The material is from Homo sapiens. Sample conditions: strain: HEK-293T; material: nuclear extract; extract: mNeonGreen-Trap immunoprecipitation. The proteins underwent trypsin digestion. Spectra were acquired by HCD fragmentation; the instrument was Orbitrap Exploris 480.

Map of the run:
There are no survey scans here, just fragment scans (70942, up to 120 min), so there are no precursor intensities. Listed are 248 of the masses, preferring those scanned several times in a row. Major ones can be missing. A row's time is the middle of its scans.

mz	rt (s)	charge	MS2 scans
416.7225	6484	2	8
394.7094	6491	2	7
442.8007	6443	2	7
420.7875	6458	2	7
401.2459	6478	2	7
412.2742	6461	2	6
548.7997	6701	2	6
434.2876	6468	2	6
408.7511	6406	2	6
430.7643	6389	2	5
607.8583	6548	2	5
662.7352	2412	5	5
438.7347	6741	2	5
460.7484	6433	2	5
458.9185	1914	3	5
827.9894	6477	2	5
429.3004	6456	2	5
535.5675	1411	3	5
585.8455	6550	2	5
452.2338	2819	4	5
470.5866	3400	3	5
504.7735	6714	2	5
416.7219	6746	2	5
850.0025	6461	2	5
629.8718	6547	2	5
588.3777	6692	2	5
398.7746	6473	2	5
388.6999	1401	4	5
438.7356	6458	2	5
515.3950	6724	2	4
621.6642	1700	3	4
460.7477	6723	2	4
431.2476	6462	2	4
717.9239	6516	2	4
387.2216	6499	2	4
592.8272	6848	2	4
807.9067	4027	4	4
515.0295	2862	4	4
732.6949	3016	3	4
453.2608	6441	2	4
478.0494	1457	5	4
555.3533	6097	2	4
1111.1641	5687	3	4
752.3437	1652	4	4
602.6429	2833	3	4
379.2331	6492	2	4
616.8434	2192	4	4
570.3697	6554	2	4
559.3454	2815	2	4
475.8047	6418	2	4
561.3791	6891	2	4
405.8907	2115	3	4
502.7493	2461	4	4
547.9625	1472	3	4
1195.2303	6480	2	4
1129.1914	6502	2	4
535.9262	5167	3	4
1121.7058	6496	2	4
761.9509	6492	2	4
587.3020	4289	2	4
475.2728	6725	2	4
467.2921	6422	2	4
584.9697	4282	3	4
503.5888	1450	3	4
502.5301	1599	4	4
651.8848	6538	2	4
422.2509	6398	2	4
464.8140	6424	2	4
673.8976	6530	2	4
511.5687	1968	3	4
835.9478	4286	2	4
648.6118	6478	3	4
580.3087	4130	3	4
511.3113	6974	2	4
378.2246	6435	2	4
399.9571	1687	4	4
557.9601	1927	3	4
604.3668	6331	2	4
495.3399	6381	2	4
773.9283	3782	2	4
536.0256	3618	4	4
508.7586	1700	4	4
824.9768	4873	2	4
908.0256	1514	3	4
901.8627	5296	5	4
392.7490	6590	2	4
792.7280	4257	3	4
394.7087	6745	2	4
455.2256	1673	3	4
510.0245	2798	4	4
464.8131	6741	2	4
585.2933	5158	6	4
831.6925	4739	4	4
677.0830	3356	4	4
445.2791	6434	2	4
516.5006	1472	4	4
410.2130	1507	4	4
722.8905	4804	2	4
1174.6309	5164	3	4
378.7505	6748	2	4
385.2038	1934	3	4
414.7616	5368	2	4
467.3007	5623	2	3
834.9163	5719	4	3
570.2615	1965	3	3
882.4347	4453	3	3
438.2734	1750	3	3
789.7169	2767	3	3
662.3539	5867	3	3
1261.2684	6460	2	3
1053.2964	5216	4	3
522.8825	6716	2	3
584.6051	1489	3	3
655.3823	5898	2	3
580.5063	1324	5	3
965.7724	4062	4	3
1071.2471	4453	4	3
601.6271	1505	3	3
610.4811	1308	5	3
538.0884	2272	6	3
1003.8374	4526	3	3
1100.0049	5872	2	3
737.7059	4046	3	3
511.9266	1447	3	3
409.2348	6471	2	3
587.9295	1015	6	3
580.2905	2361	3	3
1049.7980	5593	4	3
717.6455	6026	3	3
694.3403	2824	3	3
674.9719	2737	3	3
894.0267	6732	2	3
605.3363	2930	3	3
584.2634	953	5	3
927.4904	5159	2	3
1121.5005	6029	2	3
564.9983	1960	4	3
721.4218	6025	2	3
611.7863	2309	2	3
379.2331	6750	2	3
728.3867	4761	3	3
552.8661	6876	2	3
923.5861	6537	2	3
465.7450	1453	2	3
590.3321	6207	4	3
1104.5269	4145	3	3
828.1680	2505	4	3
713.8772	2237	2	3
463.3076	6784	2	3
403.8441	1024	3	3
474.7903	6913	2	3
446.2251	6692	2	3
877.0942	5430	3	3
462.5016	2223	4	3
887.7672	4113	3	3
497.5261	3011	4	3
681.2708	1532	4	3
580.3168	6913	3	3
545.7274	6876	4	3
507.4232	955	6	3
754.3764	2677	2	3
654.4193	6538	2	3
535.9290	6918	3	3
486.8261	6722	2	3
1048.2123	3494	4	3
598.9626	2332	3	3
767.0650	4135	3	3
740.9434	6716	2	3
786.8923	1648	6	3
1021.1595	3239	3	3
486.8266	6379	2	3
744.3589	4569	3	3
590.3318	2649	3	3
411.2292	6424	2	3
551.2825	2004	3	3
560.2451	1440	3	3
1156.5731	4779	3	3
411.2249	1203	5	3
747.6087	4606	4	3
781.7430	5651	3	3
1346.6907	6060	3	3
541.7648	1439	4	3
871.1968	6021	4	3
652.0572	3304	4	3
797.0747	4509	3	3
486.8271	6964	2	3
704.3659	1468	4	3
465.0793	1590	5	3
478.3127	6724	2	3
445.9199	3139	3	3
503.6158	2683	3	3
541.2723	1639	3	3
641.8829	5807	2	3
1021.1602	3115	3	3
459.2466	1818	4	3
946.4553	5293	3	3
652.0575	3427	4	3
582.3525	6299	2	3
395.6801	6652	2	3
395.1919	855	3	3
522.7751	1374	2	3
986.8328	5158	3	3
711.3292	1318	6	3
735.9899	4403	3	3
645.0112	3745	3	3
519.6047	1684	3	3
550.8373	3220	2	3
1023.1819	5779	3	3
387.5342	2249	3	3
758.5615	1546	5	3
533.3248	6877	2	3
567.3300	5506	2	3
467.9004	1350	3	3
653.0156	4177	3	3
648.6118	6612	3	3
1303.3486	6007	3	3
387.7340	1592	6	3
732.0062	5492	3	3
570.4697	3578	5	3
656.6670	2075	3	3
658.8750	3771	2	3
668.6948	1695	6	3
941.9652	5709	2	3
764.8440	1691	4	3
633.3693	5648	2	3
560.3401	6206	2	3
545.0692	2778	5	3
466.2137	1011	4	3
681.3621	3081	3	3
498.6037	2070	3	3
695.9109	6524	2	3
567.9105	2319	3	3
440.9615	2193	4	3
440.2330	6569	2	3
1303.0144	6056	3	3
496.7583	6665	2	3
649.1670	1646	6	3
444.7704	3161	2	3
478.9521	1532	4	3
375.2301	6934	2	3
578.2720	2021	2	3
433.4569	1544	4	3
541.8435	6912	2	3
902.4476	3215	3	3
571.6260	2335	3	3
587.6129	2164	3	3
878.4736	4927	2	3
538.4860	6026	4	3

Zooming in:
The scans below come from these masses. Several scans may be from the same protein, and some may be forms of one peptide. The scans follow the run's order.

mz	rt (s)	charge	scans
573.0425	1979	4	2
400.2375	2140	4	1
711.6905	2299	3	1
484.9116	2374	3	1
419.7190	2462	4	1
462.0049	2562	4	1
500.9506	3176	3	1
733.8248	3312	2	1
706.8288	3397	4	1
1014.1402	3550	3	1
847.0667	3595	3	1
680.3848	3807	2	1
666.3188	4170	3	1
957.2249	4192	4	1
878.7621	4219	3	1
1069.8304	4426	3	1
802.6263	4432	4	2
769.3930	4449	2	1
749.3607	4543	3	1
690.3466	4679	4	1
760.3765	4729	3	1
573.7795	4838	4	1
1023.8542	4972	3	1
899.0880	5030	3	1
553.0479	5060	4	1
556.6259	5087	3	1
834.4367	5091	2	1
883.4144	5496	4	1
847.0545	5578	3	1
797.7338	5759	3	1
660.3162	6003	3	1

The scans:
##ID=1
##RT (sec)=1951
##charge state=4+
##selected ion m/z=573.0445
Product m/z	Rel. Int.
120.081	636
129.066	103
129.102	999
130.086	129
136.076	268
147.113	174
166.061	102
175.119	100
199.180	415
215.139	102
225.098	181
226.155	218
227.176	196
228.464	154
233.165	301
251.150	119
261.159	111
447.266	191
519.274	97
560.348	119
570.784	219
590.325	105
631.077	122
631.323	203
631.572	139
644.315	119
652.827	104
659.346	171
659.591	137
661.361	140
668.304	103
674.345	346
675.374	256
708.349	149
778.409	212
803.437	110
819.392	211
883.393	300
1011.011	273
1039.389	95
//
Peak annotations: [(147.113, "y1+ +K"), (447.266, "y4+ +SGR"), (560.348, "y5+ +I"), (675.374, "y6+ +D"), (803.437, "y7+ +Q"), (570.784, "b10++"), (644.315, "b11++ +F"), (708.349, "b12++ +Q"), (129.102, "y1-H2O+"), (130.086, "y1-NH3+"), (120.081, "imm(F)")]
Best candidate: REKPLENDTGFQAQDISGRK (prob. 0.90)
Source protein: RANBP2-like and GRIP domain-containing protein 5/6 (RGPD5, Q99666)

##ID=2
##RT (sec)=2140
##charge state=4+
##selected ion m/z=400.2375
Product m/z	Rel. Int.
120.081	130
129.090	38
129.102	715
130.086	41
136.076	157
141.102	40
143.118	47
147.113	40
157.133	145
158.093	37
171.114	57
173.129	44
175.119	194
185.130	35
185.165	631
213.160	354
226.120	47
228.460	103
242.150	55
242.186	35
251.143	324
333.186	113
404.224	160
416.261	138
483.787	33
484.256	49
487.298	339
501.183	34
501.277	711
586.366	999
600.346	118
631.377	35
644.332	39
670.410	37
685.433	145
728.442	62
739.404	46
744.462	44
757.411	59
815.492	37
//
Peak annotations: [(175.119, "y1+ +R"), (333.186, "y3+ +GT"), (404.224, "y4+ +A"), (501.277, "y5+ +P"), (251.143, "y5++"), (600.346, "y6+ +V"), (728.442, "y7+ +K"), (185.130, "b2+ +IA"), (757.411, "b7+"), (158.093, "y1-NH3+"), (484.256, "y5-NH3+"), (739.404, "b7-H2O+"), (157.133, "a2+"), (226.120, "internal-PAG")]
Best candidate: IADKEVTIKVPAGTR (prob. 0.99)
Source protein: von Willebrand factor A domain-containing protein 8 (VWA8, A3KMH1)

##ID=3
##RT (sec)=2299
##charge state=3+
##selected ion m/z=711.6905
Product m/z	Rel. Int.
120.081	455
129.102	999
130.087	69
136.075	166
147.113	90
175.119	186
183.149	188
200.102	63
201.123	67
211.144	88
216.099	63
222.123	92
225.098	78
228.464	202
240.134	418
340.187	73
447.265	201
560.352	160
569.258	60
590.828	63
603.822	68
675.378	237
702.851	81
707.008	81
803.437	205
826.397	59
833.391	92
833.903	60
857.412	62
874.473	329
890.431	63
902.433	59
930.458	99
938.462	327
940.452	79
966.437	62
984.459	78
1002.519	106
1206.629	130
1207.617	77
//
Relative to scan 1, the neutral mass is about 156.10 Da lighter. The peaks in common include that scan's y1+, y4+, y5+, y6+ and y7+.
Peak annotations: [(147.113, "y1+ +K"), (447.265, "y4+ +SGR"), (560.352, "y5+ +I"), (675.378, "y6+ +D"), (803.437, "y7+ +Q"), (874.473, "y8+ +A"), (1002.519, "y9+ +Q"), (1206.629, "y11+ +GF"), (603.822, "y11++"), (833.391, "y15++"), (938.462, "y17++ +PL"), (826.397, "b7+"), (984.459, "b9+ +TG"), (129.102, "y1-H2O+"), (130.087, "y1-NH3+"), (702.851, "y13-H2O++"), (240.134, "b2-H2O+"), (966.437, "b9-H2O+"), (183.149, "internal-PL-CO"), (200.102, "internal-QA"), (201.123, "internal-IS"), (211.144, "internal-PL"), (340.187, "internal-PLE"), (569.258, "internal-PLEND"), (120.081, "imm(F)")]
Best candidate: EKPLENDTGFQAQDISGRK (prob. 0.99)
Source protein: RANBP2-like and GRIP domain-containing protein 5/6 (RGPD5, Q99666)

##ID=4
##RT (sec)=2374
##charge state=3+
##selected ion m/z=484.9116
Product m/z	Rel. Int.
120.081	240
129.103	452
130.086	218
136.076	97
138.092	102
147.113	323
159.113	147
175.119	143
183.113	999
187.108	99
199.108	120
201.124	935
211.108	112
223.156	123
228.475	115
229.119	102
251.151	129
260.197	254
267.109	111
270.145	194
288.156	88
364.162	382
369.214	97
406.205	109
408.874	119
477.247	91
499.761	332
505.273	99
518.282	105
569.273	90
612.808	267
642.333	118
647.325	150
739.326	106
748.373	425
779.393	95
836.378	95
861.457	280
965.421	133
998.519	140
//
Peak annotations: [(147.113, "y1+ +K"), (260.197, "y2+ +L"), (518.282, "y4+ +EE"), (647.325, "y5+ +E"), (748.373, "y6+ +T"), (861.457, "y7+ +I"), (998.519, "y8+ +H"), (499.761, "y8++"), (612.808, "y10++ +PE"), (408.874, "y10+++"), (229.119, "b2+ +EV"), (129.103, "y1-H2O+"), (130.086, "y1-NH3+"), (211.108, "b2-H2O+"), (201.124, "a2+"), (223.156, "internal-HI-CO"), (251.151, "internal-HI"), (267.109, "internal-EH"), (364.162, "internal-PEH"), (477.247, "internal-PEHI")]
Best candidate: EVPEHITEEELK (prob. 0.99)
Source protein: tRNA methyltransferase 10 homolog C (TRMT10C, Q7L0Y3)
Probably mixed in: SVTVVEDDEDEDGDDLLHHHHVSGSR, charge 6, m/z 484.05; its peaks: y1+ 175.119, b2+ 187.108, b3+ 288.156, y4+ 406.205, y5+ 505.273, y6+ 642.333, y7+ 779.393

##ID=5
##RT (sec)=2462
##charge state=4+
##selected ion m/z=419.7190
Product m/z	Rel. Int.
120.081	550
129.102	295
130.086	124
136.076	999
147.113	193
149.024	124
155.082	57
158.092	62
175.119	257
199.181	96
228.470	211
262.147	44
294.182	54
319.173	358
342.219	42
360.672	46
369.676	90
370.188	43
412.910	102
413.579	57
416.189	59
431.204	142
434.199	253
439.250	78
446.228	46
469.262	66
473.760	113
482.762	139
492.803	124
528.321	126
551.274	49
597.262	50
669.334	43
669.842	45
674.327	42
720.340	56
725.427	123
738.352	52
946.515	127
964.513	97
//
Peak annotations: [(175.119, "y1+ +R"), (262.147, "y2+ +S"), (319.173, "y3+ +G"), (434.199, "y4+ +D"), (597.262, "y5+ +Y"), (439.250, "b7++"), (964.513, "b8+ +S"), (482.762, "b8++"), (158.092, "y1-NH3+"), (416.189, "y4-H2O+"), (946.515, "b8-H2O+"), (473.760, "b8-H2O++"), (669.334, "b11-H2O++"), (669.842, "b11-NH3++"), (199.181, "a2+"), (136.076, "imm(Y)")]
Best candidate: LIHDRELSLYDGSR isolated at M+2 (prob. 0.90)
Source protein: von Willebrand factor A domain-containing protein 8 (VWA8, A3KMH1)

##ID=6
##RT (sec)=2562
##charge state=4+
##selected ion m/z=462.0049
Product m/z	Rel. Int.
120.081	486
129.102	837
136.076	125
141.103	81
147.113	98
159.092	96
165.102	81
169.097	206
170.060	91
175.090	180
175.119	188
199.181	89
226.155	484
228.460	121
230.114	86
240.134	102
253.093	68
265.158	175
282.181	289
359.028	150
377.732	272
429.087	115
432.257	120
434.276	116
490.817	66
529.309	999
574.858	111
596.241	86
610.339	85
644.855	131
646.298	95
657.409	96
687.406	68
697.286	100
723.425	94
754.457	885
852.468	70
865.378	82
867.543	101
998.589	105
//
Peak annotations: [(175.119, "y1+ +R"), (432.257, "y4+ +SLG"), (529.309, "y5+ +P"), (265.158, "y5++"), (657.409, "y6+ +K"), (754.457, "y7+ +P"), (377.732, "y7++"), (867.543, "y8+ +L"), (434.276, "y8++"), (490.817, "y9++ +L"), (574.858, "y11++ +PA"), (230.114, "b2+ +TQ"), (596.241, "b5+ +DHN"), (697.286, "b6+ +T"), (865.378, "b8+ +PA"), (141.103, "internal-PA-CO"), (169.097, "internal-PA"), (226.155, "internal-PK"), (253.093, "internal-DH"), (282.181, "internal-PAL")]
Best candidate: TQDHNTPALLPKPSLGR (prob. 0.99)
Source protein: Proline-rich protein 14 (PRR14, Q9BWN1)

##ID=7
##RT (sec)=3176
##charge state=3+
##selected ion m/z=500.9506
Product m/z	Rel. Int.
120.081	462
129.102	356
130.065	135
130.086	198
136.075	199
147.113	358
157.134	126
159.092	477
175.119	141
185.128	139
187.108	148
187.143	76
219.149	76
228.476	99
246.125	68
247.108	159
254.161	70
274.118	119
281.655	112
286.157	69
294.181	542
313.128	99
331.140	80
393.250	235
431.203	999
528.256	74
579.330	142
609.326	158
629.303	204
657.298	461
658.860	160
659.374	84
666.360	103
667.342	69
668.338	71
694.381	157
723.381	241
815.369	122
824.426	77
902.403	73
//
Peak annotations: [(175.119, "y1+ +R"), (609.326, "y10++"), (658.860, "y11++ +V"), (694.381, "y12++ +A"), (185.128, "b2+ +IA"), (157.134, "a2+")]
Best candidate: IAVAILEETTRER (prob. 0.90)
Source protein: RANBP2-like and GRIP domain-containing protein 5/6 (RGPD5, Q99666)
Probably mixed in: EYRPETGSWVFK, charge 3, m/z 500.25; its peaks: y1+ 147.113, y2+ 294.181, y3+ 393.250, y4+ 579.330, y5+ 666.360, y6+ 723.381, y7+ 824.426

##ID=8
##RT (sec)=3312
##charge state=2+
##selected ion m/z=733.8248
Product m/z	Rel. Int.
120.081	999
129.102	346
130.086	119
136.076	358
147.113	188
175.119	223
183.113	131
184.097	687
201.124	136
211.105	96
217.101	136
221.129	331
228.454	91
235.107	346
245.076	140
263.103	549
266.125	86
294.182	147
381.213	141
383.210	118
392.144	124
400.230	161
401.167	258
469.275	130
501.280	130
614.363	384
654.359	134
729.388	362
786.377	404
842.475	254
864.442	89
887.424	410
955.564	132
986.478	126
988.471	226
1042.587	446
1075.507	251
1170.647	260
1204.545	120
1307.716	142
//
Peak annotations: [(147.113, "y1+ +K"), (294.182, "y2+ +F"), (381.213, "y3+ +S"), (786.377, "y7+"), (887.424, "y8+ +T"), (988.471, "y9+ +T"), (1075.507, "y10+ +S"), (1204.545, "y11+ +E"), (263.103, "b2+ +FD"), (392.144, "b3+ +E"), (129.102, "y1-H2O+"), (130.086, "y1-NH3+"), (235.107, "a2+"), (245.076, "internal-DE"), (120.081, "imm(F)")]
Best candidate: FDESTTGSNFSFK (prob. 0.99)
Source protein: RANBP2-like and GRIP domain-containing protein 5/6 (RGPD5, Q99666) (or a close relative)

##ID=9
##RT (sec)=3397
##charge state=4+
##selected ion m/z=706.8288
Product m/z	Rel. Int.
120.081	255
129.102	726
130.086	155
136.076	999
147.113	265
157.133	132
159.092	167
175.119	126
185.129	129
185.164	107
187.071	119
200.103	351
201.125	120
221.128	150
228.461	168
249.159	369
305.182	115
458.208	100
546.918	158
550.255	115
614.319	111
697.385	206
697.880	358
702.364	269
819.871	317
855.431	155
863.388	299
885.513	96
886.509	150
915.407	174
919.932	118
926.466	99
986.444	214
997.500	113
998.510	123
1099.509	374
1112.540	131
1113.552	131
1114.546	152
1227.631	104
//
Peak annotations: [(147.113, "y1+ +K"), (819.871, "y13++"), (546.918, "y13+++"), (863.388, "y14++ +S"), (919.932, "y15++ +L"), (915.407, "b8+"), (458.208, "b8++"), (986.444, "b9+ +A"), (1099.509, "b10+ +L"), (129.102, "y1-H2O+"), (130.086, "y1-NH3+"), (136.076, "imm(Y)")]
Best candidate: KAEDIENDALSPEEQEECRNYLTK (prob. 0.60)
Source protein: RANBP2-like and GRIP domain-containing protein 5/6 (RGPD5, Q99666) (or a close relative), if the peptide is right

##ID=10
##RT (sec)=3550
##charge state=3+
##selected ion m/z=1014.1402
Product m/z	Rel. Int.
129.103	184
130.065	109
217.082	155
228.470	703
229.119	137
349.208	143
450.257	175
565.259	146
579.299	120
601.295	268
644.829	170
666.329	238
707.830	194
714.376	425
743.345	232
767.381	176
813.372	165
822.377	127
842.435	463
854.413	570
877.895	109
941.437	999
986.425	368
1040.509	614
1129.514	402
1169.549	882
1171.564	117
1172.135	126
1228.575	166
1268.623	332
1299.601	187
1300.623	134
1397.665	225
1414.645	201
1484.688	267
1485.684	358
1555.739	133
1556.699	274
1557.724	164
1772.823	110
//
Peak annotations: [(349.208, "y3+ +TTK"), (450.257, "y4+ +T"), (579.299, "y5+ +E"), (666.329, "y6+ +S"), (767.381, "y7+ +T"), (854.413, "y8+ +S"), (941.437, "y9+ +S"), (1040.509, "y10+ +V"), (1169.549, "y11+ +E"), (1268.623, "y12+ +V"), (1397.665, "y13+ +E"), (1484.688, "y14+ +S"), (1555.739, "y15+ +A"), (601.295, "b5+"), (714.376, "b6+ +I"), (842.435, "b7+ +Q"), (1129.514, "b10+ +GDD"), (565.259, "b10++"), (1228.575, "b11+ +V"), (1299.601, "b12+ +A"), (1414.645, "b13+ +D"), (707.830, "b13++"), (1485.684, "b14+ +A"), (743.345, "b14++"), (1556.699, "b15+ +A"), (822.377, "b16++ +S"), (129.103, "y1-H2O+"), (813.372, "b16-H2O++"), (877.895, "b17-H2O++"), (217.082, "internal-TD"), (229.119, "internal-EV")]
Best candidate: ERTDVIQGDDVADAASEVEVSSTSETTTK (prob. 0.99)
Source protein: RANBP2-like and GRIP domain-containing protein 5/6 (RGPD5, Q99666) (or a close relative)

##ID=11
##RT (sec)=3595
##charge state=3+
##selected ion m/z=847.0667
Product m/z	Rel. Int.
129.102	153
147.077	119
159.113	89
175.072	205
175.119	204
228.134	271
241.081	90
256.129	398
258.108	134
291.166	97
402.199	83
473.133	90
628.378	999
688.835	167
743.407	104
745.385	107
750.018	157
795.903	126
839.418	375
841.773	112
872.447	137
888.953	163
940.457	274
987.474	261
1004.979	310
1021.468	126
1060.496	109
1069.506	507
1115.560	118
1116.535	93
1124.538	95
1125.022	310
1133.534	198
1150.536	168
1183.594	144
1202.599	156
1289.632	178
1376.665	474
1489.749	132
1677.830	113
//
Peak annotations: [(175.119, "y1+ +R"), (628.378, "y6+"), (743.407, "y7+ +D"), (872.447, "y8+ +E"), (987.474, "y9+ +D"), (1115.560, "y10+ +K"), (1202.599, "y11+ +S"), (1289.632, "y12+ +S"), (1376.665, "y13+ +S"), (688.835, "y13++"), (1489.749, "y14+ +I"), (745.385, "y14++"), (795.903, "y15++ +T"), (1677.830, "y16+ +S"), (839.418, "y16++"), (888.953, "y17++ +V"), (940.457, "y18++ +C"), (1004.979, "y19++ +E"), (1069.506, "y20++ +E"), (1133.534, "y21++ +Q"), (175.072, "b2+ +SS"), (402.199, "b4+ +VQ"), (1060.496, "y20-H2O++"), (1125.022, "y21-NH3++"), (256.129, "b3-H2O+"), (147.077, "a2+"), (228.134, "internal-VQ"), (258.108, "internal-QE")]
Best candidate: SSVQEECVSTISSSKDEDPLAATR (prob. 0.99)
Source protein: tRNA methyltransferase 10 homolog C (TRMT10C, Q7L0Y3)

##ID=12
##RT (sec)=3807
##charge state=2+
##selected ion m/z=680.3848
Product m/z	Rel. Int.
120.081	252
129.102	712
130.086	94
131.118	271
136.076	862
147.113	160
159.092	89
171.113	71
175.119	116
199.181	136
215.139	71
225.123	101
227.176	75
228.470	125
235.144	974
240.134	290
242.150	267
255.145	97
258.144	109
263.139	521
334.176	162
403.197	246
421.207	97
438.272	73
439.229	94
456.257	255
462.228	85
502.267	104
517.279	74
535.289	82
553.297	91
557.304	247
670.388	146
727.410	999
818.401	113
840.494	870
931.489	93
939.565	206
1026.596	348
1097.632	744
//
Peak annotations: [(175.119, "y1+ +R"), (456.257, "y4+ +PSP"), (557.304, "y5+ +T"), (670.388, "y6+ +L"), (727.410, "y7+ +G"), (840.494, "y8+ +L"), (939.565, "y9+ +V"), (1026.596, "y10+ +S"), (1097.632, "y11+ +A"), (263.139, "b2+ +YV"), (334.176, "b3+ +A"), (421.207, "b4+ +S"), (255.145, "y2-NH3+"), (439.229, "y4-NH3+"), (403.197, "b4-H2O+"), (502.267, "b5-H2O+"), (235.144, "a2+"), (171.113, "internal-VA"), (215.139, "internal-LT"), (240.134, "internal-VAS-H2O"), (258.144, "internal-VAS"), (136.076, "imm(Y)")]
Best candidate: YVASVLGLTPSPR (prob. 0.99)
Source protein: RANBP2-like and GRIP domain-containing protein 5/6 (RGPD5, Q99666) (or a close relative)

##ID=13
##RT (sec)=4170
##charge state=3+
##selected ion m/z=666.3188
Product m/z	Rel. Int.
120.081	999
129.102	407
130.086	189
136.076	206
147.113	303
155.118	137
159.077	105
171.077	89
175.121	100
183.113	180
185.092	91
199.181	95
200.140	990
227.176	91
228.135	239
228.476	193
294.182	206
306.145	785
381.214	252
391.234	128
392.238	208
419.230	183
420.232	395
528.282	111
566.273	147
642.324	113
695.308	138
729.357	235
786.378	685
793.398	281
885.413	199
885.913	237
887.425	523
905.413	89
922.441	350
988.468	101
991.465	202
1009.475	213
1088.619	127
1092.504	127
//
Relative to scan 8, this peptide measures about 530.30 Da heavier. Recurring here: scan 8's y1+, y2+, y3+, y7+, y8+ and y9+. Shifted by that mass: that scan's b2+ to 793.398 (b6+ here), b3+ to 922.441 (b7+ here).
Peak annotations: [(147.113, "y1+ +K"), (294.182, "y2+ +F"), (381.214, "y3+ +S"), (528.282, "y4+ +F"), (642.324, "y5+ +N"), (729.357, "y6+ +S"), (786.378, "y7+ +G"), (887.425, "y8+ +T"), (988.468, "y9+ +T"), (885.413, "y15++"), (228.135, "b2+ +NL"), (793.398, "b6+"), (922.441, "b7+ +E"), (1009.475, "b8+ +S"), (129.102, "y1-H2O+"), (130.086, "y1-NH3+"), (905.413, "b7-NH3+"), (991.465, "b8-H2O+"), (1092.504, "b9-H2O+"), (200.140, "a2+"), (159.077, "internal-TG"), (566.273, "internal-FRFD"), (120.081, "imm(F)"), (885.913, "y15++ 13C")]
Best candidate: NLFRFDESTTGSNFSFK (prob. 0.99)
Source protein: RANBP2-like and GRIP domain-containing protein 5/6 (RGPD5, Q99666) (or a close relative)

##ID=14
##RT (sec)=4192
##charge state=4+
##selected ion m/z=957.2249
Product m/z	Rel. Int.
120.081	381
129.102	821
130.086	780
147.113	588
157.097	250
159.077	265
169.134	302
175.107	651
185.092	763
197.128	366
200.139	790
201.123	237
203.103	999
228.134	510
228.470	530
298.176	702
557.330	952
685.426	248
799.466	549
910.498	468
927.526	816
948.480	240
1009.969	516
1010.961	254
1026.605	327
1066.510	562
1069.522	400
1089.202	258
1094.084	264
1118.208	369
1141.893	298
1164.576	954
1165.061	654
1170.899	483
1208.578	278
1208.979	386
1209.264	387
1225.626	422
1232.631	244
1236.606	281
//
Peak annotations: [(147.113, "y1+ +K"), (1225.626, "y10+"), (1069.522, "y27+++"), (228.134, "b2+ +NL"), (1236.606, "b22++"), (129.102, "y1-H2O+"), (130.086, "y1-NH3+"), (200.139, "a2+"), (120.081, "imm(F)")]
Best candidate: NLSASFPTEESSINYTFKTPEKEPPLWHAEFTK (prob. 0.60)
Source protein: RANBP2-like and GRIP domain-containing protein 5/6 (RGPD5, Q99666) (or a close relative), if the peptide is right

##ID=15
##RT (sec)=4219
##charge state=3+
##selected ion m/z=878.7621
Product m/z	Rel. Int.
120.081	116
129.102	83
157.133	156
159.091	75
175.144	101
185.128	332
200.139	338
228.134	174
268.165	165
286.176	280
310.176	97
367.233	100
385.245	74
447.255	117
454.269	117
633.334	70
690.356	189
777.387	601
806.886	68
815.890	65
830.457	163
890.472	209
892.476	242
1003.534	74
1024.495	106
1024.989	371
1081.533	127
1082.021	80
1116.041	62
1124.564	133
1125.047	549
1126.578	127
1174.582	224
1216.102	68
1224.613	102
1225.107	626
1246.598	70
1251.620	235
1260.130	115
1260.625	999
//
Peak annotations: [(310.176, "y2+ +YK"), (892.476, "y7+"), (1260.625, "y22++"), (228.134, "b2+ +NL"), (129.102, "y1-H2O+"), (1251.620, "y22-H2O++"), (200.139, "a2+"), (268.165, "internal-ATI-H2O"), (286.176, "internal-ATI")]
Best candidate: NLADATIEINTDDNLEPELKDYK (prob. 0.60)
Source protein: von Willebrand factor A domain-containing protein 8 (VWA8, A3KMH1), if the peptide is right

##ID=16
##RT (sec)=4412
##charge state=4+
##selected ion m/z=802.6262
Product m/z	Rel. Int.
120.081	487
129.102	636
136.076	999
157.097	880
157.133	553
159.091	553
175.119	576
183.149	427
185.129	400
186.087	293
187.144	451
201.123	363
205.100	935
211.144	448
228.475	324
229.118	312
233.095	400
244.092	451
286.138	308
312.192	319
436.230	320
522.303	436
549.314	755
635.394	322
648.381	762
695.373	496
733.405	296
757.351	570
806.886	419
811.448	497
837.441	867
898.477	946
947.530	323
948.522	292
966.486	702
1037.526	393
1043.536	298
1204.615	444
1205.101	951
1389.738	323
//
Peak annotations: [(175.119, "y1+ +R"), (522.303, "y4+ +FSI"), (837.441, "y7+ +SDI"), (966.486, "y8+ +E"), (1037.526, "y9+ +A"), (1043.536, "b9+"), (757.351, "b13++"), (806.886, "b14++ +V"), (312.192, "b6-NH3++"), (286.138, "internal-EVG"), (120.081, "imm(F)"), (136.076, "imm(Y)")]
Best candidate: KALVLDCHYPEDEVGQEDEAESDIFSIR (prob. 0.90)
Source protein: Complement component 1 Q subcomponent-binding protein, mitochondrial (C1QBP, Q07021)

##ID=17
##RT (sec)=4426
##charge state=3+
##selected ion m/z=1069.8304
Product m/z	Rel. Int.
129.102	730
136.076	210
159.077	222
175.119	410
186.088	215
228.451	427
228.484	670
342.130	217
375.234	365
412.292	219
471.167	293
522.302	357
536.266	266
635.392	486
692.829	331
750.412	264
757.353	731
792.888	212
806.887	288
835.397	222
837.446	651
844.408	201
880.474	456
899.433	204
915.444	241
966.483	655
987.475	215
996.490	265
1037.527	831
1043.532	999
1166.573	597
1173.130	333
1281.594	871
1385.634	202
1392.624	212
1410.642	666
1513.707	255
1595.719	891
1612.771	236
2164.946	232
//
Same neutral mass as scan 16, at another charge and at about the same time. The peaks in common include scan 16's b9+, b13++, b14++, y1+, y4+, y7+, y8+ and y9+.
Peak annotations: [(175.119, "y1+ +R"), (375.234, "y3+ +SI"), (522.302, "y4+ +F"), (635.392, "y5+ +I"), (750.412, "y6+ +D"), (837.446, "y7+ +S"), (966.483, "y8+ +E"), (1037.527, "y9+ +A"), (1166.573, "y10+ +E"), (1281.594, "y11+ +D"), (1410.642, "y12+ +E"), (1595.719, "y14+ +GQ"), (2164.946, "y19+"), (412.292, "b4+"), (880.474, "b8+"), (1043.532, "b9+ +Y"), (692.829, "b12++ +PED"), (1513.707, "b13+ +E"), (757.353, "b13++"), (1612.771, "b14+ +V"), (806.887, "b14++"), (835.397, "b15++ +G"), (899.433, "b16++ +Q"), (1392.624, "y12-H2O+"), (186.088, "internal-GQ"), (342.130, "internal-PED"), (136.076, "imm(Y)")]
Best candidate: KALVLDCHYPEDEVGQEDEAESDIFSIR (prob. 0.99)
Source protein: Complement component 1 Q subcomponent-binding protein, mitochondrial (C1QBP, Q07021)

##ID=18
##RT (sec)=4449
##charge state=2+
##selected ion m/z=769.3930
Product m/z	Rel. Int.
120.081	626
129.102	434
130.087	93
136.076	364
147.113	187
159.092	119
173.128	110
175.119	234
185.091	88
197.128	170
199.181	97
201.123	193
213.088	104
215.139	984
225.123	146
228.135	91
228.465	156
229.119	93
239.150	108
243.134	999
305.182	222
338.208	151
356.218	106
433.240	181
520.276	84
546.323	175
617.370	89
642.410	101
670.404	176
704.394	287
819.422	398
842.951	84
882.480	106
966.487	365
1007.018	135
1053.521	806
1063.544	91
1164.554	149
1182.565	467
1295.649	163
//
Peak annotations: [(147.113, "y1+ +K"), (305.182, "y3+ +SA"), (433.240, "y4+ +Q"), (546.323, "y5+ +L"), (704.394, "y7+ +SA"), (819.422, "y8+ +D"), (966.487, "y9+ +F"), (1053.521, "y10+ +S"), (1182.565, "y11+ +E"), (1295.649, "y12+ +L"), (243.134, "b2+ +EL"), (356.218, "b3+ +L"), (129.102, "y1-H2O+"), (130.087, "y1-NH3+"), (201.123, "y2-NH3+"), (1164.554, "y11-H2O+"), (225.123, "b2-H2O+"), (338.208, "b3-H2O+"), (215.139, "a2+"), (120.081, "imm(F)")]
Best candidate: ELLESFDSALQSAK (prob. 0.99)
Source protein: RANBP2-like and GRIP domain-containing protein 5/6 (RGPD5, Q99666) (or a close relative)

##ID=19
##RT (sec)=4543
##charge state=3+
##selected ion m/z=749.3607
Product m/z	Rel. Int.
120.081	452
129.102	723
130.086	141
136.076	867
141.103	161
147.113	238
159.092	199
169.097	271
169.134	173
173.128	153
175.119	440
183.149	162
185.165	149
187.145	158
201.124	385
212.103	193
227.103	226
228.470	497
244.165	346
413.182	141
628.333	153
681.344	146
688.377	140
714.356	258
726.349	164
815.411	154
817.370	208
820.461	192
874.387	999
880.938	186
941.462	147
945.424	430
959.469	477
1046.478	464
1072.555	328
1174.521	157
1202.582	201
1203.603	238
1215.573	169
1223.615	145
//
Peak annotations: [(175.119, "y1+ +R"), (714.356, "y6+"), (817.370, "y7+ +C"), (874.387, "y8+ +G"), (945.424, "y9+ +A"), (1046.478, "y10+ +T"), (1174.521, "y11+ +Q"), (815.411, "b7+"), (959.469, "b9+ +SG"), (1072.555, "b10+ +I"), (227.103, "b2-NH3+"), (941.462, "b9-H2O+"), (173.128, "internal-LS-CO"), (201.124, "internal-LS"), (120.081, "imm(F)")]
Best candidate: KDIEDTLSGIQTAGCGSTFFR (prob. 0.90)
Source protein: Calcium uptake protein 2, mitochondrial (MICU2, Q8IYU8)

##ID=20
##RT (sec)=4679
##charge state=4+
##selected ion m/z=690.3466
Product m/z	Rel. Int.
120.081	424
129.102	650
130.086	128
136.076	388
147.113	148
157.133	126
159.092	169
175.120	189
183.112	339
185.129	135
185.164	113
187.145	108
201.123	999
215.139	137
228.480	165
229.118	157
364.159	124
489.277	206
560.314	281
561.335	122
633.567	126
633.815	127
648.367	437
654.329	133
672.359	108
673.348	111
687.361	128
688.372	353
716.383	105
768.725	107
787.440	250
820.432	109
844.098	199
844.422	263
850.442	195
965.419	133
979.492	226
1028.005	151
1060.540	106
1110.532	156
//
Compared with scan 4, the neutral mass is about 1305.64 Da heavier. The peaks in common include that scan's b2+ and y1+. Shifted by that mass, divided by the ion's charge: that scan's y10+++ to 844.098 (y22+++ here).
Peak annotations: [(147.113, "y1+ +K"), (561.335, "y5+"), (648.367, "y6+ +S"), (850.442, "y8+ +CV"), (979.492, "y9+ +E"), (1110.532, "y10+ +M"), (768.725, "y20+++"), (844.098, "y22+++ +PE"), (229.118, "b2+ +EV"), (129.102, "y1-H2O+"), (130.086, "y1-NH3+"), (654.329, "y12-NH3++"), (201.123, "a2+"), (364.159, "internal-PEH")]
Best candidate: EVPEHITEEELKTLMECVSNTAKK (prob. 0.90)
Source protein: tRNA methyltransferase 10 homolog C (TRMT10C, Q7L0Y3)

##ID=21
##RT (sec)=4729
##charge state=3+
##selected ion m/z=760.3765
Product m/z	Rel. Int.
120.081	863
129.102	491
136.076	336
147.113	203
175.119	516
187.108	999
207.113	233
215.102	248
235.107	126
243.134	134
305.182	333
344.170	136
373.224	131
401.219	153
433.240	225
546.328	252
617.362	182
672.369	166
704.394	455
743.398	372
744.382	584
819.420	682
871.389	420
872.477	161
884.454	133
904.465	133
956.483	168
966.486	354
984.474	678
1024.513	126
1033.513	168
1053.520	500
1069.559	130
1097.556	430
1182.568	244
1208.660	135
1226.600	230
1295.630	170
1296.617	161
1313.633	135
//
Compared with scan 18, the neutral mass is about 741.34 Da heavier. Recurring here: scan 18's y3+, y4+, y5+, y7+, y8+, y9+, y10+ and y11+. Shifted by that mass: that scan's b2+ to 984.474 (b8+ here), b3+ to 1097.556 (b9+ here).
Peak annotations: [(147.113, "y1+ +K"), (305.182, "y3+ +SA"), (433.240, "y4+ +Q"), (546.328, "y5+ +L"), (617.362, "y6+ +A"), (704.394, "y7+ +S"), (819.420, "y8+ +D"), (966.486, "y9+ +F"), (1053.520, "y10+ +S"), (1182.568, "y11+ +E"), (904.465, "y16++"), (215.102, "b2+ +DV"), (871.389, "b7+"), (984.474, "b8+ +L"), (1097.556, "b9+ +L"), (1226.600, "b10+ +E"), (1313.633, "b11+ +S"), (129.102, "y1-H2O+"), (1296.617, "b11-NH3+"), (187.108, "a2+"), (956.483, "a8+"), (1069.559, "a9+"), (207.113, "internal-SF-CO"), (235.107, "internal-SF"), (243.134, "internal-EL"), (120.081, "imm(F)")]
Best candidate: DVQENRELLESFDSALQSAK (prob. 0.99)
Source protein: RANBP2-like and GRIP domain-containing protein 5/6 (RGPD5, Q99666) (or a close relative)

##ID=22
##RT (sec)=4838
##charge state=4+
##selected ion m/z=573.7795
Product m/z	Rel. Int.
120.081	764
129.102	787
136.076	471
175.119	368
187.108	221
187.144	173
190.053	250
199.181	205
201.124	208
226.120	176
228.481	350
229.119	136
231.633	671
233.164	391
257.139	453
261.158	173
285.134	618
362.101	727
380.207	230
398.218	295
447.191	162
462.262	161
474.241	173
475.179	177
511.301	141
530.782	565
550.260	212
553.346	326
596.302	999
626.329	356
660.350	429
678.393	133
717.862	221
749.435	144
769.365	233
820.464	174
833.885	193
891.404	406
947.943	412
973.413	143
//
Peak annotations: [(175.119, "y1+ +R"), (462.262, "y3+ +MR"), (231.633, "y3++"), (474.241, "y7++"), (530.782, "y8++ +L"), (596.302, "y9++ +M"), (660.350, "y10++ +K"), (717.862, "y11++ +D"), (769.365, "y12++ +C"), (833.885, "y13++ +E"), (891.404, "y14++ +D"), (947.943, "y15++ +L"), (285.134, "b2+ +HF"), (398.218, "b3+ +I"), (511.301, "b4+ +L"), (626.329, "b5+ +D"), (973.413, "b8+ +ECD"), (380.207, "b3-H2O+"), (257.139, "a2+"), (201.124, "internal-LD-CO"), (229.119, "internal-LD"), (233.164, "internal-FI-CO"), (261.158, "internal-FI"), (120.081, "imm(F)")]
Best candidate: HFILDECDKMLEQLDMRR (prob. 0.99)
Source protein: Spliceosome RNA helicase DDX39B (DDX39B, Q13838)

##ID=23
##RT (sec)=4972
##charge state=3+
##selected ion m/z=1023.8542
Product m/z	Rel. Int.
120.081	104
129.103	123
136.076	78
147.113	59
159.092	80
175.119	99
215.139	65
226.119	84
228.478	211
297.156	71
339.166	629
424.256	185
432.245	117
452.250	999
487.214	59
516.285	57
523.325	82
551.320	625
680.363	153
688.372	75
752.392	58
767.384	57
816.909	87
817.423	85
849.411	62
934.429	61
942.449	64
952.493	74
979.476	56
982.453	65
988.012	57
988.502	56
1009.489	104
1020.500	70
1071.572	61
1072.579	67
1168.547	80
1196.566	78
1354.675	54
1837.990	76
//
Peak annotations: [(147.113, "y1+ +K"), (1196.566, "y11+"), (516.285, "b9++"), (752.392, "b13++"), (816.909, "b14++ +E"), (129.103, "y1-H2O+")]
Best candidate: LLGREVPEHITEEELKTLMECVSNTAK (prob. 0.90)
Source protein: tRNA methyltransferase 10 homolog C (TRMT10C, Q7L0Y3)

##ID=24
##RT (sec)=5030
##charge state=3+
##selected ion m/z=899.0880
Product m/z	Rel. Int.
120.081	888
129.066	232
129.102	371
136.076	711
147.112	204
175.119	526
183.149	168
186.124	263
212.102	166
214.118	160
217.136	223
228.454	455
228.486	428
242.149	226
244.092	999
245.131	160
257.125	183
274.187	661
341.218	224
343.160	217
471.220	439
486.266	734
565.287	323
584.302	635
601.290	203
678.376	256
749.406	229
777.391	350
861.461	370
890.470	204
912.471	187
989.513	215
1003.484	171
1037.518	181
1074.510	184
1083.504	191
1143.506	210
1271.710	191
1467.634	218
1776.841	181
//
Peak annotations: [(175.119, "y1+ +R"), (1003.484, "y7+"), (1074.510, "y8+ +A"), (1467.634, "y11+ +FDM"), (1776.841, "y14+ +PLV"), (129.066, "b2+ +GA"), (257.125, "b3+ +Q"), (120.081, "imm(F)"), (136.076, "imm(Y)")]
Best candidate: GAQAMQFGQPLVFDMAYENYMKR (prob. 0.90)
Source protein: tRNA methyltransferase 10 homolog C (TRMT10C, Q7L0Y3)

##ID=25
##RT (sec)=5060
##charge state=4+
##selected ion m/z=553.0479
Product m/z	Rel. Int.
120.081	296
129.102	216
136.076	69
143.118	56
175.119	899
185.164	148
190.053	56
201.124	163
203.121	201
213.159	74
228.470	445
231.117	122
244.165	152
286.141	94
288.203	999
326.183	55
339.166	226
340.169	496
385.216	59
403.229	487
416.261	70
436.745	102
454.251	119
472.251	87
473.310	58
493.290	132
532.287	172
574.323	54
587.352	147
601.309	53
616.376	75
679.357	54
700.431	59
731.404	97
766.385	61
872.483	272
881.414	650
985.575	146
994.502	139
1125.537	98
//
Peak annotations: [(244.165, "y2+ +PK"), (473.310, "y4+ +TK"), (587.352, "y5+ +N"), (700.431, "y6+ +I"), (872.483, "y8+ +GD"), (436.745, "y8++"), (985.575, "y9+ +L"), (493.290, "y9++"), (532.287, "b4+"), (679.357, "b5+ +F"), (766.385, "b6+ +S"), (881.414, "b7+ +D"), (994.502, "b8+ +I"), (1125.537, "b9+ +M"), (129.102, "y1-H2O+"), (286.141, "internal-LGD"), (120.081, "imm(F)")]
Best candidate: FRIDFSDIMVLGDINTKPK (prob. 0.99)
Source protein: Solute carrier family 12 member 2 (SLC12A2, P55011)

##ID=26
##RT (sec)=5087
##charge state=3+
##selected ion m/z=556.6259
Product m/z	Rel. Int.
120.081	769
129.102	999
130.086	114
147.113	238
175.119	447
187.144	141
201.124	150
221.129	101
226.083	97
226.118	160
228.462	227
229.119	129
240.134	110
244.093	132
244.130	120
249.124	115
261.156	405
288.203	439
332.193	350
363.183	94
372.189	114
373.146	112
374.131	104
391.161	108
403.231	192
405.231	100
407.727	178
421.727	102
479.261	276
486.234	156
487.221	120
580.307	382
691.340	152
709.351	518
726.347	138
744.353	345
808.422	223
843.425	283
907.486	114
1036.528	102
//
Peak annotations: [(147.113, "y1+ +K"), (261.156, "y2+ +N"), (332.193, "y3+ +A"), (479.261, "y4+ +F"), (240.134, "y4++"), (580.307, "y5+ +T"), (709.351, "y6+ +E"), (808.422, "y7+ +V"), (907.486, "y8+ +V"), (1036.528, "y9+ +E"), (244.093, "b2+ +QD"), (391.161, "b3+ +F"), (129.102, "y1-H2O+"), (130.086, "y1-NH3+"), (244.130, "y2-NH3+"), (691.340, "y6-H2O+"), (226.083, "b2-H2O+"), (374.131, "b3-NH3+"), (486.234, "b4-H2O+"), (487.221, "b4-NH3+"), (744.353, "b6-NH3+"), (372.189, "b6-H2O++"), (843.425, "b7-NH3+"), (421.727, "b7-H2O++"), (201.124, "internal-EV-CO"), (221.129, "internal-TF-CO"), (229.119, "internal-EV"), (249.124, "internal-TF"), (120.081, "imm(F)")]
Best candidate: QDFLKEVVETFANK (prob. 0.99)
Source protein: RANBP2-like and GRIP domain-containing protein 5/6 (RGPD5, Q99666) (or a close relative)

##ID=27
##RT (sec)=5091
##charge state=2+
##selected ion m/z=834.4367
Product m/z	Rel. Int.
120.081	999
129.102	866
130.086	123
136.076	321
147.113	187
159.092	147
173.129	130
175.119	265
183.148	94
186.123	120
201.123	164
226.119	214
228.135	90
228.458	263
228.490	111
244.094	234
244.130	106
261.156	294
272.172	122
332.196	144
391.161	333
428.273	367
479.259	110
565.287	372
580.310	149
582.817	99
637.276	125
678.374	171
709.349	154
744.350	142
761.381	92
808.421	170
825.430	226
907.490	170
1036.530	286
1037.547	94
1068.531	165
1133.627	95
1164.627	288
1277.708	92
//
Same neutral mass as scan 26, in a different charge state and at about the same time. Recurring here: scan 26's y2+, y3+, y4+, y5+, y6+, y7+, y8+ and y9+.
Peak annotations: [(147.113, "y1+ +K"), (261.156, "y2+ +N"), (332.196, "y3+ +A"), (479.259, "y4+ +F"), (580.310, "y5+ +T"), (709.349, "y6+ +E"), (808.421, "y7+ +V"), (907.490, "y8+ +V"), (1036.530, "y9+ +E"), (1164.627, "y10+ +K"), (582.817, "y10++"), (1277.708, "y11+ +L"), (244.094, "b2+ +QD"), (391.161, "b3+ +F"), (761.381, "b6+ +LKE"), (129.102, "y1-H2O+"), (130.086, "y1-NH3+"), (244.130, "y2-NH3+"), (744.350, "b6-NH3+"), (825.430, "parent-H2O++"), (120.081, "imm(F)")]
Best candidate: QDFLKEVVETFANK (prob. 0.99)
Source protein: RANBP2-like and GRIP domain-containing protein 5/6 (RGPD5, Q99666) (or a close relative)

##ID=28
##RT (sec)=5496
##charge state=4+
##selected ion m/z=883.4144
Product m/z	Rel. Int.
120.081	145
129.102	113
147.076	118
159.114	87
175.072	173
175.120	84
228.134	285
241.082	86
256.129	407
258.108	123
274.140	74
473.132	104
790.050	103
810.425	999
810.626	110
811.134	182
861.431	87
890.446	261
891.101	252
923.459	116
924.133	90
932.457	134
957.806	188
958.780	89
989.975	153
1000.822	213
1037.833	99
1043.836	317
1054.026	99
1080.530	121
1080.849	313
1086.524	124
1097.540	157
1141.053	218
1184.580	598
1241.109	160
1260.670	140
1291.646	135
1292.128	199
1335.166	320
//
Compared with scan 11, the neutral mass is about 991.45 Da heavier. Shared peaks include that scan's b2+ and y1+. Moved by the same mass, divided by the ion's charge: that scan's y13++ to 1184.580 (y20++ here), y14++ to 1241.109 (y21++ here), y15++ to 1291.646 (y22++ here), y16++ to 1335.166 (y23++ here).
Peak annotations: [(175.120, "y1+ +R"), (810.425, "y13++"), (932.457, "y15++ +ED"), (989.975, "y16++ +D"), (1054.026, "y17++ +K"), (1097.540, "y18++ +S"), (1141.053, "y19++ +S"), (1184.580, "y20++ +S"), (790.050, "y20+++"), (1241.109, "y21++ +I"), (1291.646, "y22++ +T"), (861.431, "y22+++"), (1335.166, "y23++ +S"), (890.446, "y23+++"), (923.459, "y24+++ +V"), (957.806, "y25+++ +C"), (1000.822, "y26+++ +E"), (1043.836, "y27+++ +E"), (1086.524, "y28+++ +Q"), (175.072, "b2+ +SS"), (274.140, "b3+ +V"), (256.129, "b3-H2O+"), (147.076, "a2+"), (228.134, "internal-VQ"), (258.108, "internal-QE"), (120.081, "imm(F)")]
Best candidate: SSVQEECVSTISSSKDEDPLAATREFIEMWR (prob. 0.99)
Source protein: tRNA methyltransferase 10 homolog C (TRMT10C, Q7L0Y3)

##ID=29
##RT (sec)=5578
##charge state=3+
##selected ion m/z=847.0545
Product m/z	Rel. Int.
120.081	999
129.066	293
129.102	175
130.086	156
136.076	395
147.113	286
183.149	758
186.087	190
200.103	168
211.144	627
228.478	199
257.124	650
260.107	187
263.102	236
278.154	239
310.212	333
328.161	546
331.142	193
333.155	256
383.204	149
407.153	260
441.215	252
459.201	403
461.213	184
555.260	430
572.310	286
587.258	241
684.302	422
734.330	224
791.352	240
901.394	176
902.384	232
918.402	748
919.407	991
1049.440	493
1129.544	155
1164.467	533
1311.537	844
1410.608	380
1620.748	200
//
Relative to scan 24, this peptide measures about 156.10 Da lighter. Recurring here: that scan's b2+ and b3+. Moved by the same mass: that scan's y8+ to 918.402 (y7+ here), y11+ to 1311.537 (y10+ here), y14+ to 1620.748 (y13+ here).
Peak annotations: [(147.113, "y1+ +K"), (278.154, "y2+ +M"), (441.215, "y3+ +Y"), (555.260, "y4+ +N"), (684.302, "y5+ +E"), (918.402, "y7+ +AY"), (1049.440, "y8+ +M"), (1164.467, "y9+ +D"), (1311.537, "y10+ +F"), (1410.608, "y11+ +V"), (1620.748, "y13+ +PL"), (129.066, "b2+ +GA"), (257.124, "b3+ +Q"), (328.161, "b4+ +A"), (459.201, "b5+ +M"), (587.258, "b6+ +Q"), (734.330, "b7+ +F"), (791.352, "b8+ +G"), (919.407, "b9+ +Q"), (1129.544, "b11+ +PL"), (129.102, "y1-H2O+"), (130.086, "y1-NH3+"), (901.394, "b9-H2O+"), (902.384, "b9-NH3+"), (183.149, "internal-PL-CO"), (186.087, "internal-GQ"), (200.103, "internal-AQ"), (211.144, "internal-PL"), (260.107, "internal-MQ"), (263.102, "internal-FD"), (310.212, "internal-PLV"), (331.142, "internal-QAM"), (333.155, "internal-QFG"), (407.153, "internal-YEN"), (461.213, "internal-QFGQ"), (572.310, "internal-PLVFD"), (120.081, "imm(F)"), (136.076, "imm(Y)")]
Best candidate: GAQAMQFGQPLVFDMAYENYMK (prob. 0.99)
Source protein: tRNA methyltransferase 10 homolog C (TRMT10C, Q7L0Y3)

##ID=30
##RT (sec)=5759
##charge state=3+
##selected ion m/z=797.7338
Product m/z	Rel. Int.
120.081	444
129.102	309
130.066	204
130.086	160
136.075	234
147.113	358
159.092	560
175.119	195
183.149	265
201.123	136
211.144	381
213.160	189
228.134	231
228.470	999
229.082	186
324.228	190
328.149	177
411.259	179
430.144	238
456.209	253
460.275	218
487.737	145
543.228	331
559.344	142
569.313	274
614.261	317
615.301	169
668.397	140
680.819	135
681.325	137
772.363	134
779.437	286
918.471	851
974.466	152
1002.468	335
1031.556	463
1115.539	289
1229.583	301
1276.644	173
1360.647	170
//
Peak annotations: [(147.113, "y1+ +K"), (460.275, "y4+ +EAI"), (559.344, "y5+ +V"), (918.471, "y8+ +CQQ"), (1031.556, "y9+ +I"), (1276.644, "y11+ +NM"), (1002.468, "b8+"), (1115.539, "b9+ +L"), (1229.583, "b10+ +N"), (615.301, "b10++"), (1360.647, "b11+ +M"), (680.819, "b11++"), (129.102, "y1-H2O+"), (130.086, "y1-NH3+"), (974.466, "a8+"), (159.092, "imm(W)"), (681.325, "b11++ 13C")]
Best candidate: WTEDRNSLLNMICQQVEAIK (prob. 0.90)
Source protein: RANBP2-like and GRIP domain-containing protein 5/6 (RGPD5, Q99666) (or a close relative)

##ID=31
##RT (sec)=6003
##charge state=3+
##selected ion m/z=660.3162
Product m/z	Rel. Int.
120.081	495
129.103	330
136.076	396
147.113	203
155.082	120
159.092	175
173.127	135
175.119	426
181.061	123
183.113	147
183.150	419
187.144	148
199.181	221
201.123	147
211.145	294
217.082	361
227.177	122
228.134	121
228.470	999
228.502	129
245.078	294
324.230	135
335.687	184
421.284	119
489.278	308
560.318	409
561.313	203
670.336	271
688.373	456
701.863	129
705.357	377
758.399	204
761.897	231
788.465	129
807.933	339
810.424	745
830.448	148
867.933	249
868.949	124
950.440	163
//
Peak annotations: [(175.119, "y1+ +R"), (705.357, "y11++"), (761.897, "y12++ +L"), (810.424, "y13++ +P"), (867.933, "y14++ +D"), (245.078, "b2+ +DE"), (217.082, "a2+"), (120.081, "imm(F)"), (159.092, "imm(W)")]
Best candidate: DEDPLAATREFIEMWR (prob. 0.90)
Source protein: tRNA methyltransferase 10 homolog C (TRMT10C, Q7L0Y3)

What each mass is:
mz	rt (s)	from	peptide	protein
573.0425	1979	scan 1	REKPLENDTGFQAQDISGRK	RGPD5
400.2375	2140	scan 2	IADKEVTIKVPAGTR	VWA8
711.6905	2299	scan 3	EKPLENDTGFQAQDISGRK	RGPD5
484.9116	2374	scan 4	EVPEHITEEELK	TRMT10C
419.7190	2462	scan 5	LIHDRELSLYDGSR isolated at M+2	VWA8
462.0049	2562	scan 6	TQDHNTPALLPKPSLGR	PRR14
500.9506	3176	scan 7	IAVAILEETTRER	RGPD5
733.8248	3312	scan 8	FDESTTGSNFSFK	RGPD5 (or a close relative)
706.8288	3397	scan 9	KAEDIENDALSPEEQEECRNYLTK (uncertain)	RGPD5 (or a close relative), if the peptide is right
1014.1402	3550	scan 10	ERTDVIQGDDVADAASEVEVSSTSETTTK	RGPD5 (or a close relative)
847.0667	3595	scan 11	SSVQEECVSTISSSKDEDPLAATR	TRMT10C
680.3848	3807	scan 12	YVASVLGLTPSPR	RGPD5 (or a close relative)
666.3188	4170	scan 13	NLFRFDESTTGSNFSFK	RGPD5 (or a close relative)
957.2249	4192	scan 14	NLSASFPTEESSINYTFKTPEKEPPLWHAEFTK (uncertain)	RGPD5 (or a close relative), if the peptide is right
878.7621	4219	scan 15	NLADATIEINTDDNLEPELKDYK (uncertain)	VWA8, if the peptide is right
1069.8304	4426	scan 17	KALVLDCHYPEDEVGQEDEAESDIFSIR	C1QBP
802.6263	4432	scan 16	KALVLDCHYPEDEVGQEDEAESDIFSIR	C1QBP
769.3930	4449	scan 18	ELLESFDSALQSAK	RGPD5 (or a close relative)
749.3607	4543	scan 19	KDIEDTLSGIQTAGCGSTFFR	MICU2
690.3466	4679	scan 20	EVPEHITEEELKTLMECVSNTAKK	TRMT10C
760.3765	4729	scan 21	DVQENRELLESFDSALQSAK	RGPD5 (or a close relative)
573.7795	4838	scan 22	HFILDECDKMLEQLDMRR	DDX39B
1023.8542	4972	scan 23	LLGREVPEHITEEELKTLMECVSNTAK	TRMT10C
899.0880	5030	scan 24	GAQAMQFGQPLVFDMAYENYMKR	TRMT10C
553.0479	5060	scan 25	FRIDFSDIMVLGDINTKPK	SLC12A2
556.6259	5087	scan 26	QDFLKEVVETFANK	RGPD5 (or a close relative)
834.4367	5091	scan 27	QDFLKEVVETFANK	RGPD5 (or a close relative)
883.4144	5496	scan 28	SSVQEECVSTISSSKDEDPLAATREFIEMWR	TRMT10C
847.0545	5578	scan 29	GAQAMQFGQPLVFDMAYENYMK	TRMT10C
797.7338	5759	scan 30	WTEDRNSLLNMICQQVEAIK	RGPD5 (or a close relative)
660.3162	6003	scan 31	DEDPLAATREFIEMWR	TRMT10C

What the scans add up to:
- Scans 1, 3, 7, 8, 10, 12, 13, 18, 21, 26, 27 and 30: 11 peptides of RANBP2-like and GRIP domain-containing protein 5/6 (RGPD5, Q99666). These scans cover residues 11-23, 251-270, 367-380, 803-822, 936-955, 1280-1296 and 1491-1530 of its 1765 residues. 8 of the peptides could also come from a close relative. Scans 9 and 14 may belong here too.
- Scans 2 and 5: 2 peptides of von Willebrand factor A domain-containing protein 8 (VWA8, A3KMH1). These scans cover residues 396-410 and 530-543 of its 1905 residues. Scan 15 may belong here too.
- Scans 4, 11, 20, 23, 24, 28, 29 and 31: 8 peptides of tRNA methyltransferase 10 homolog C (TRMT10C, Q7L0Y3). These scans cover residues 72-130 and 195-217 of its 403 residues.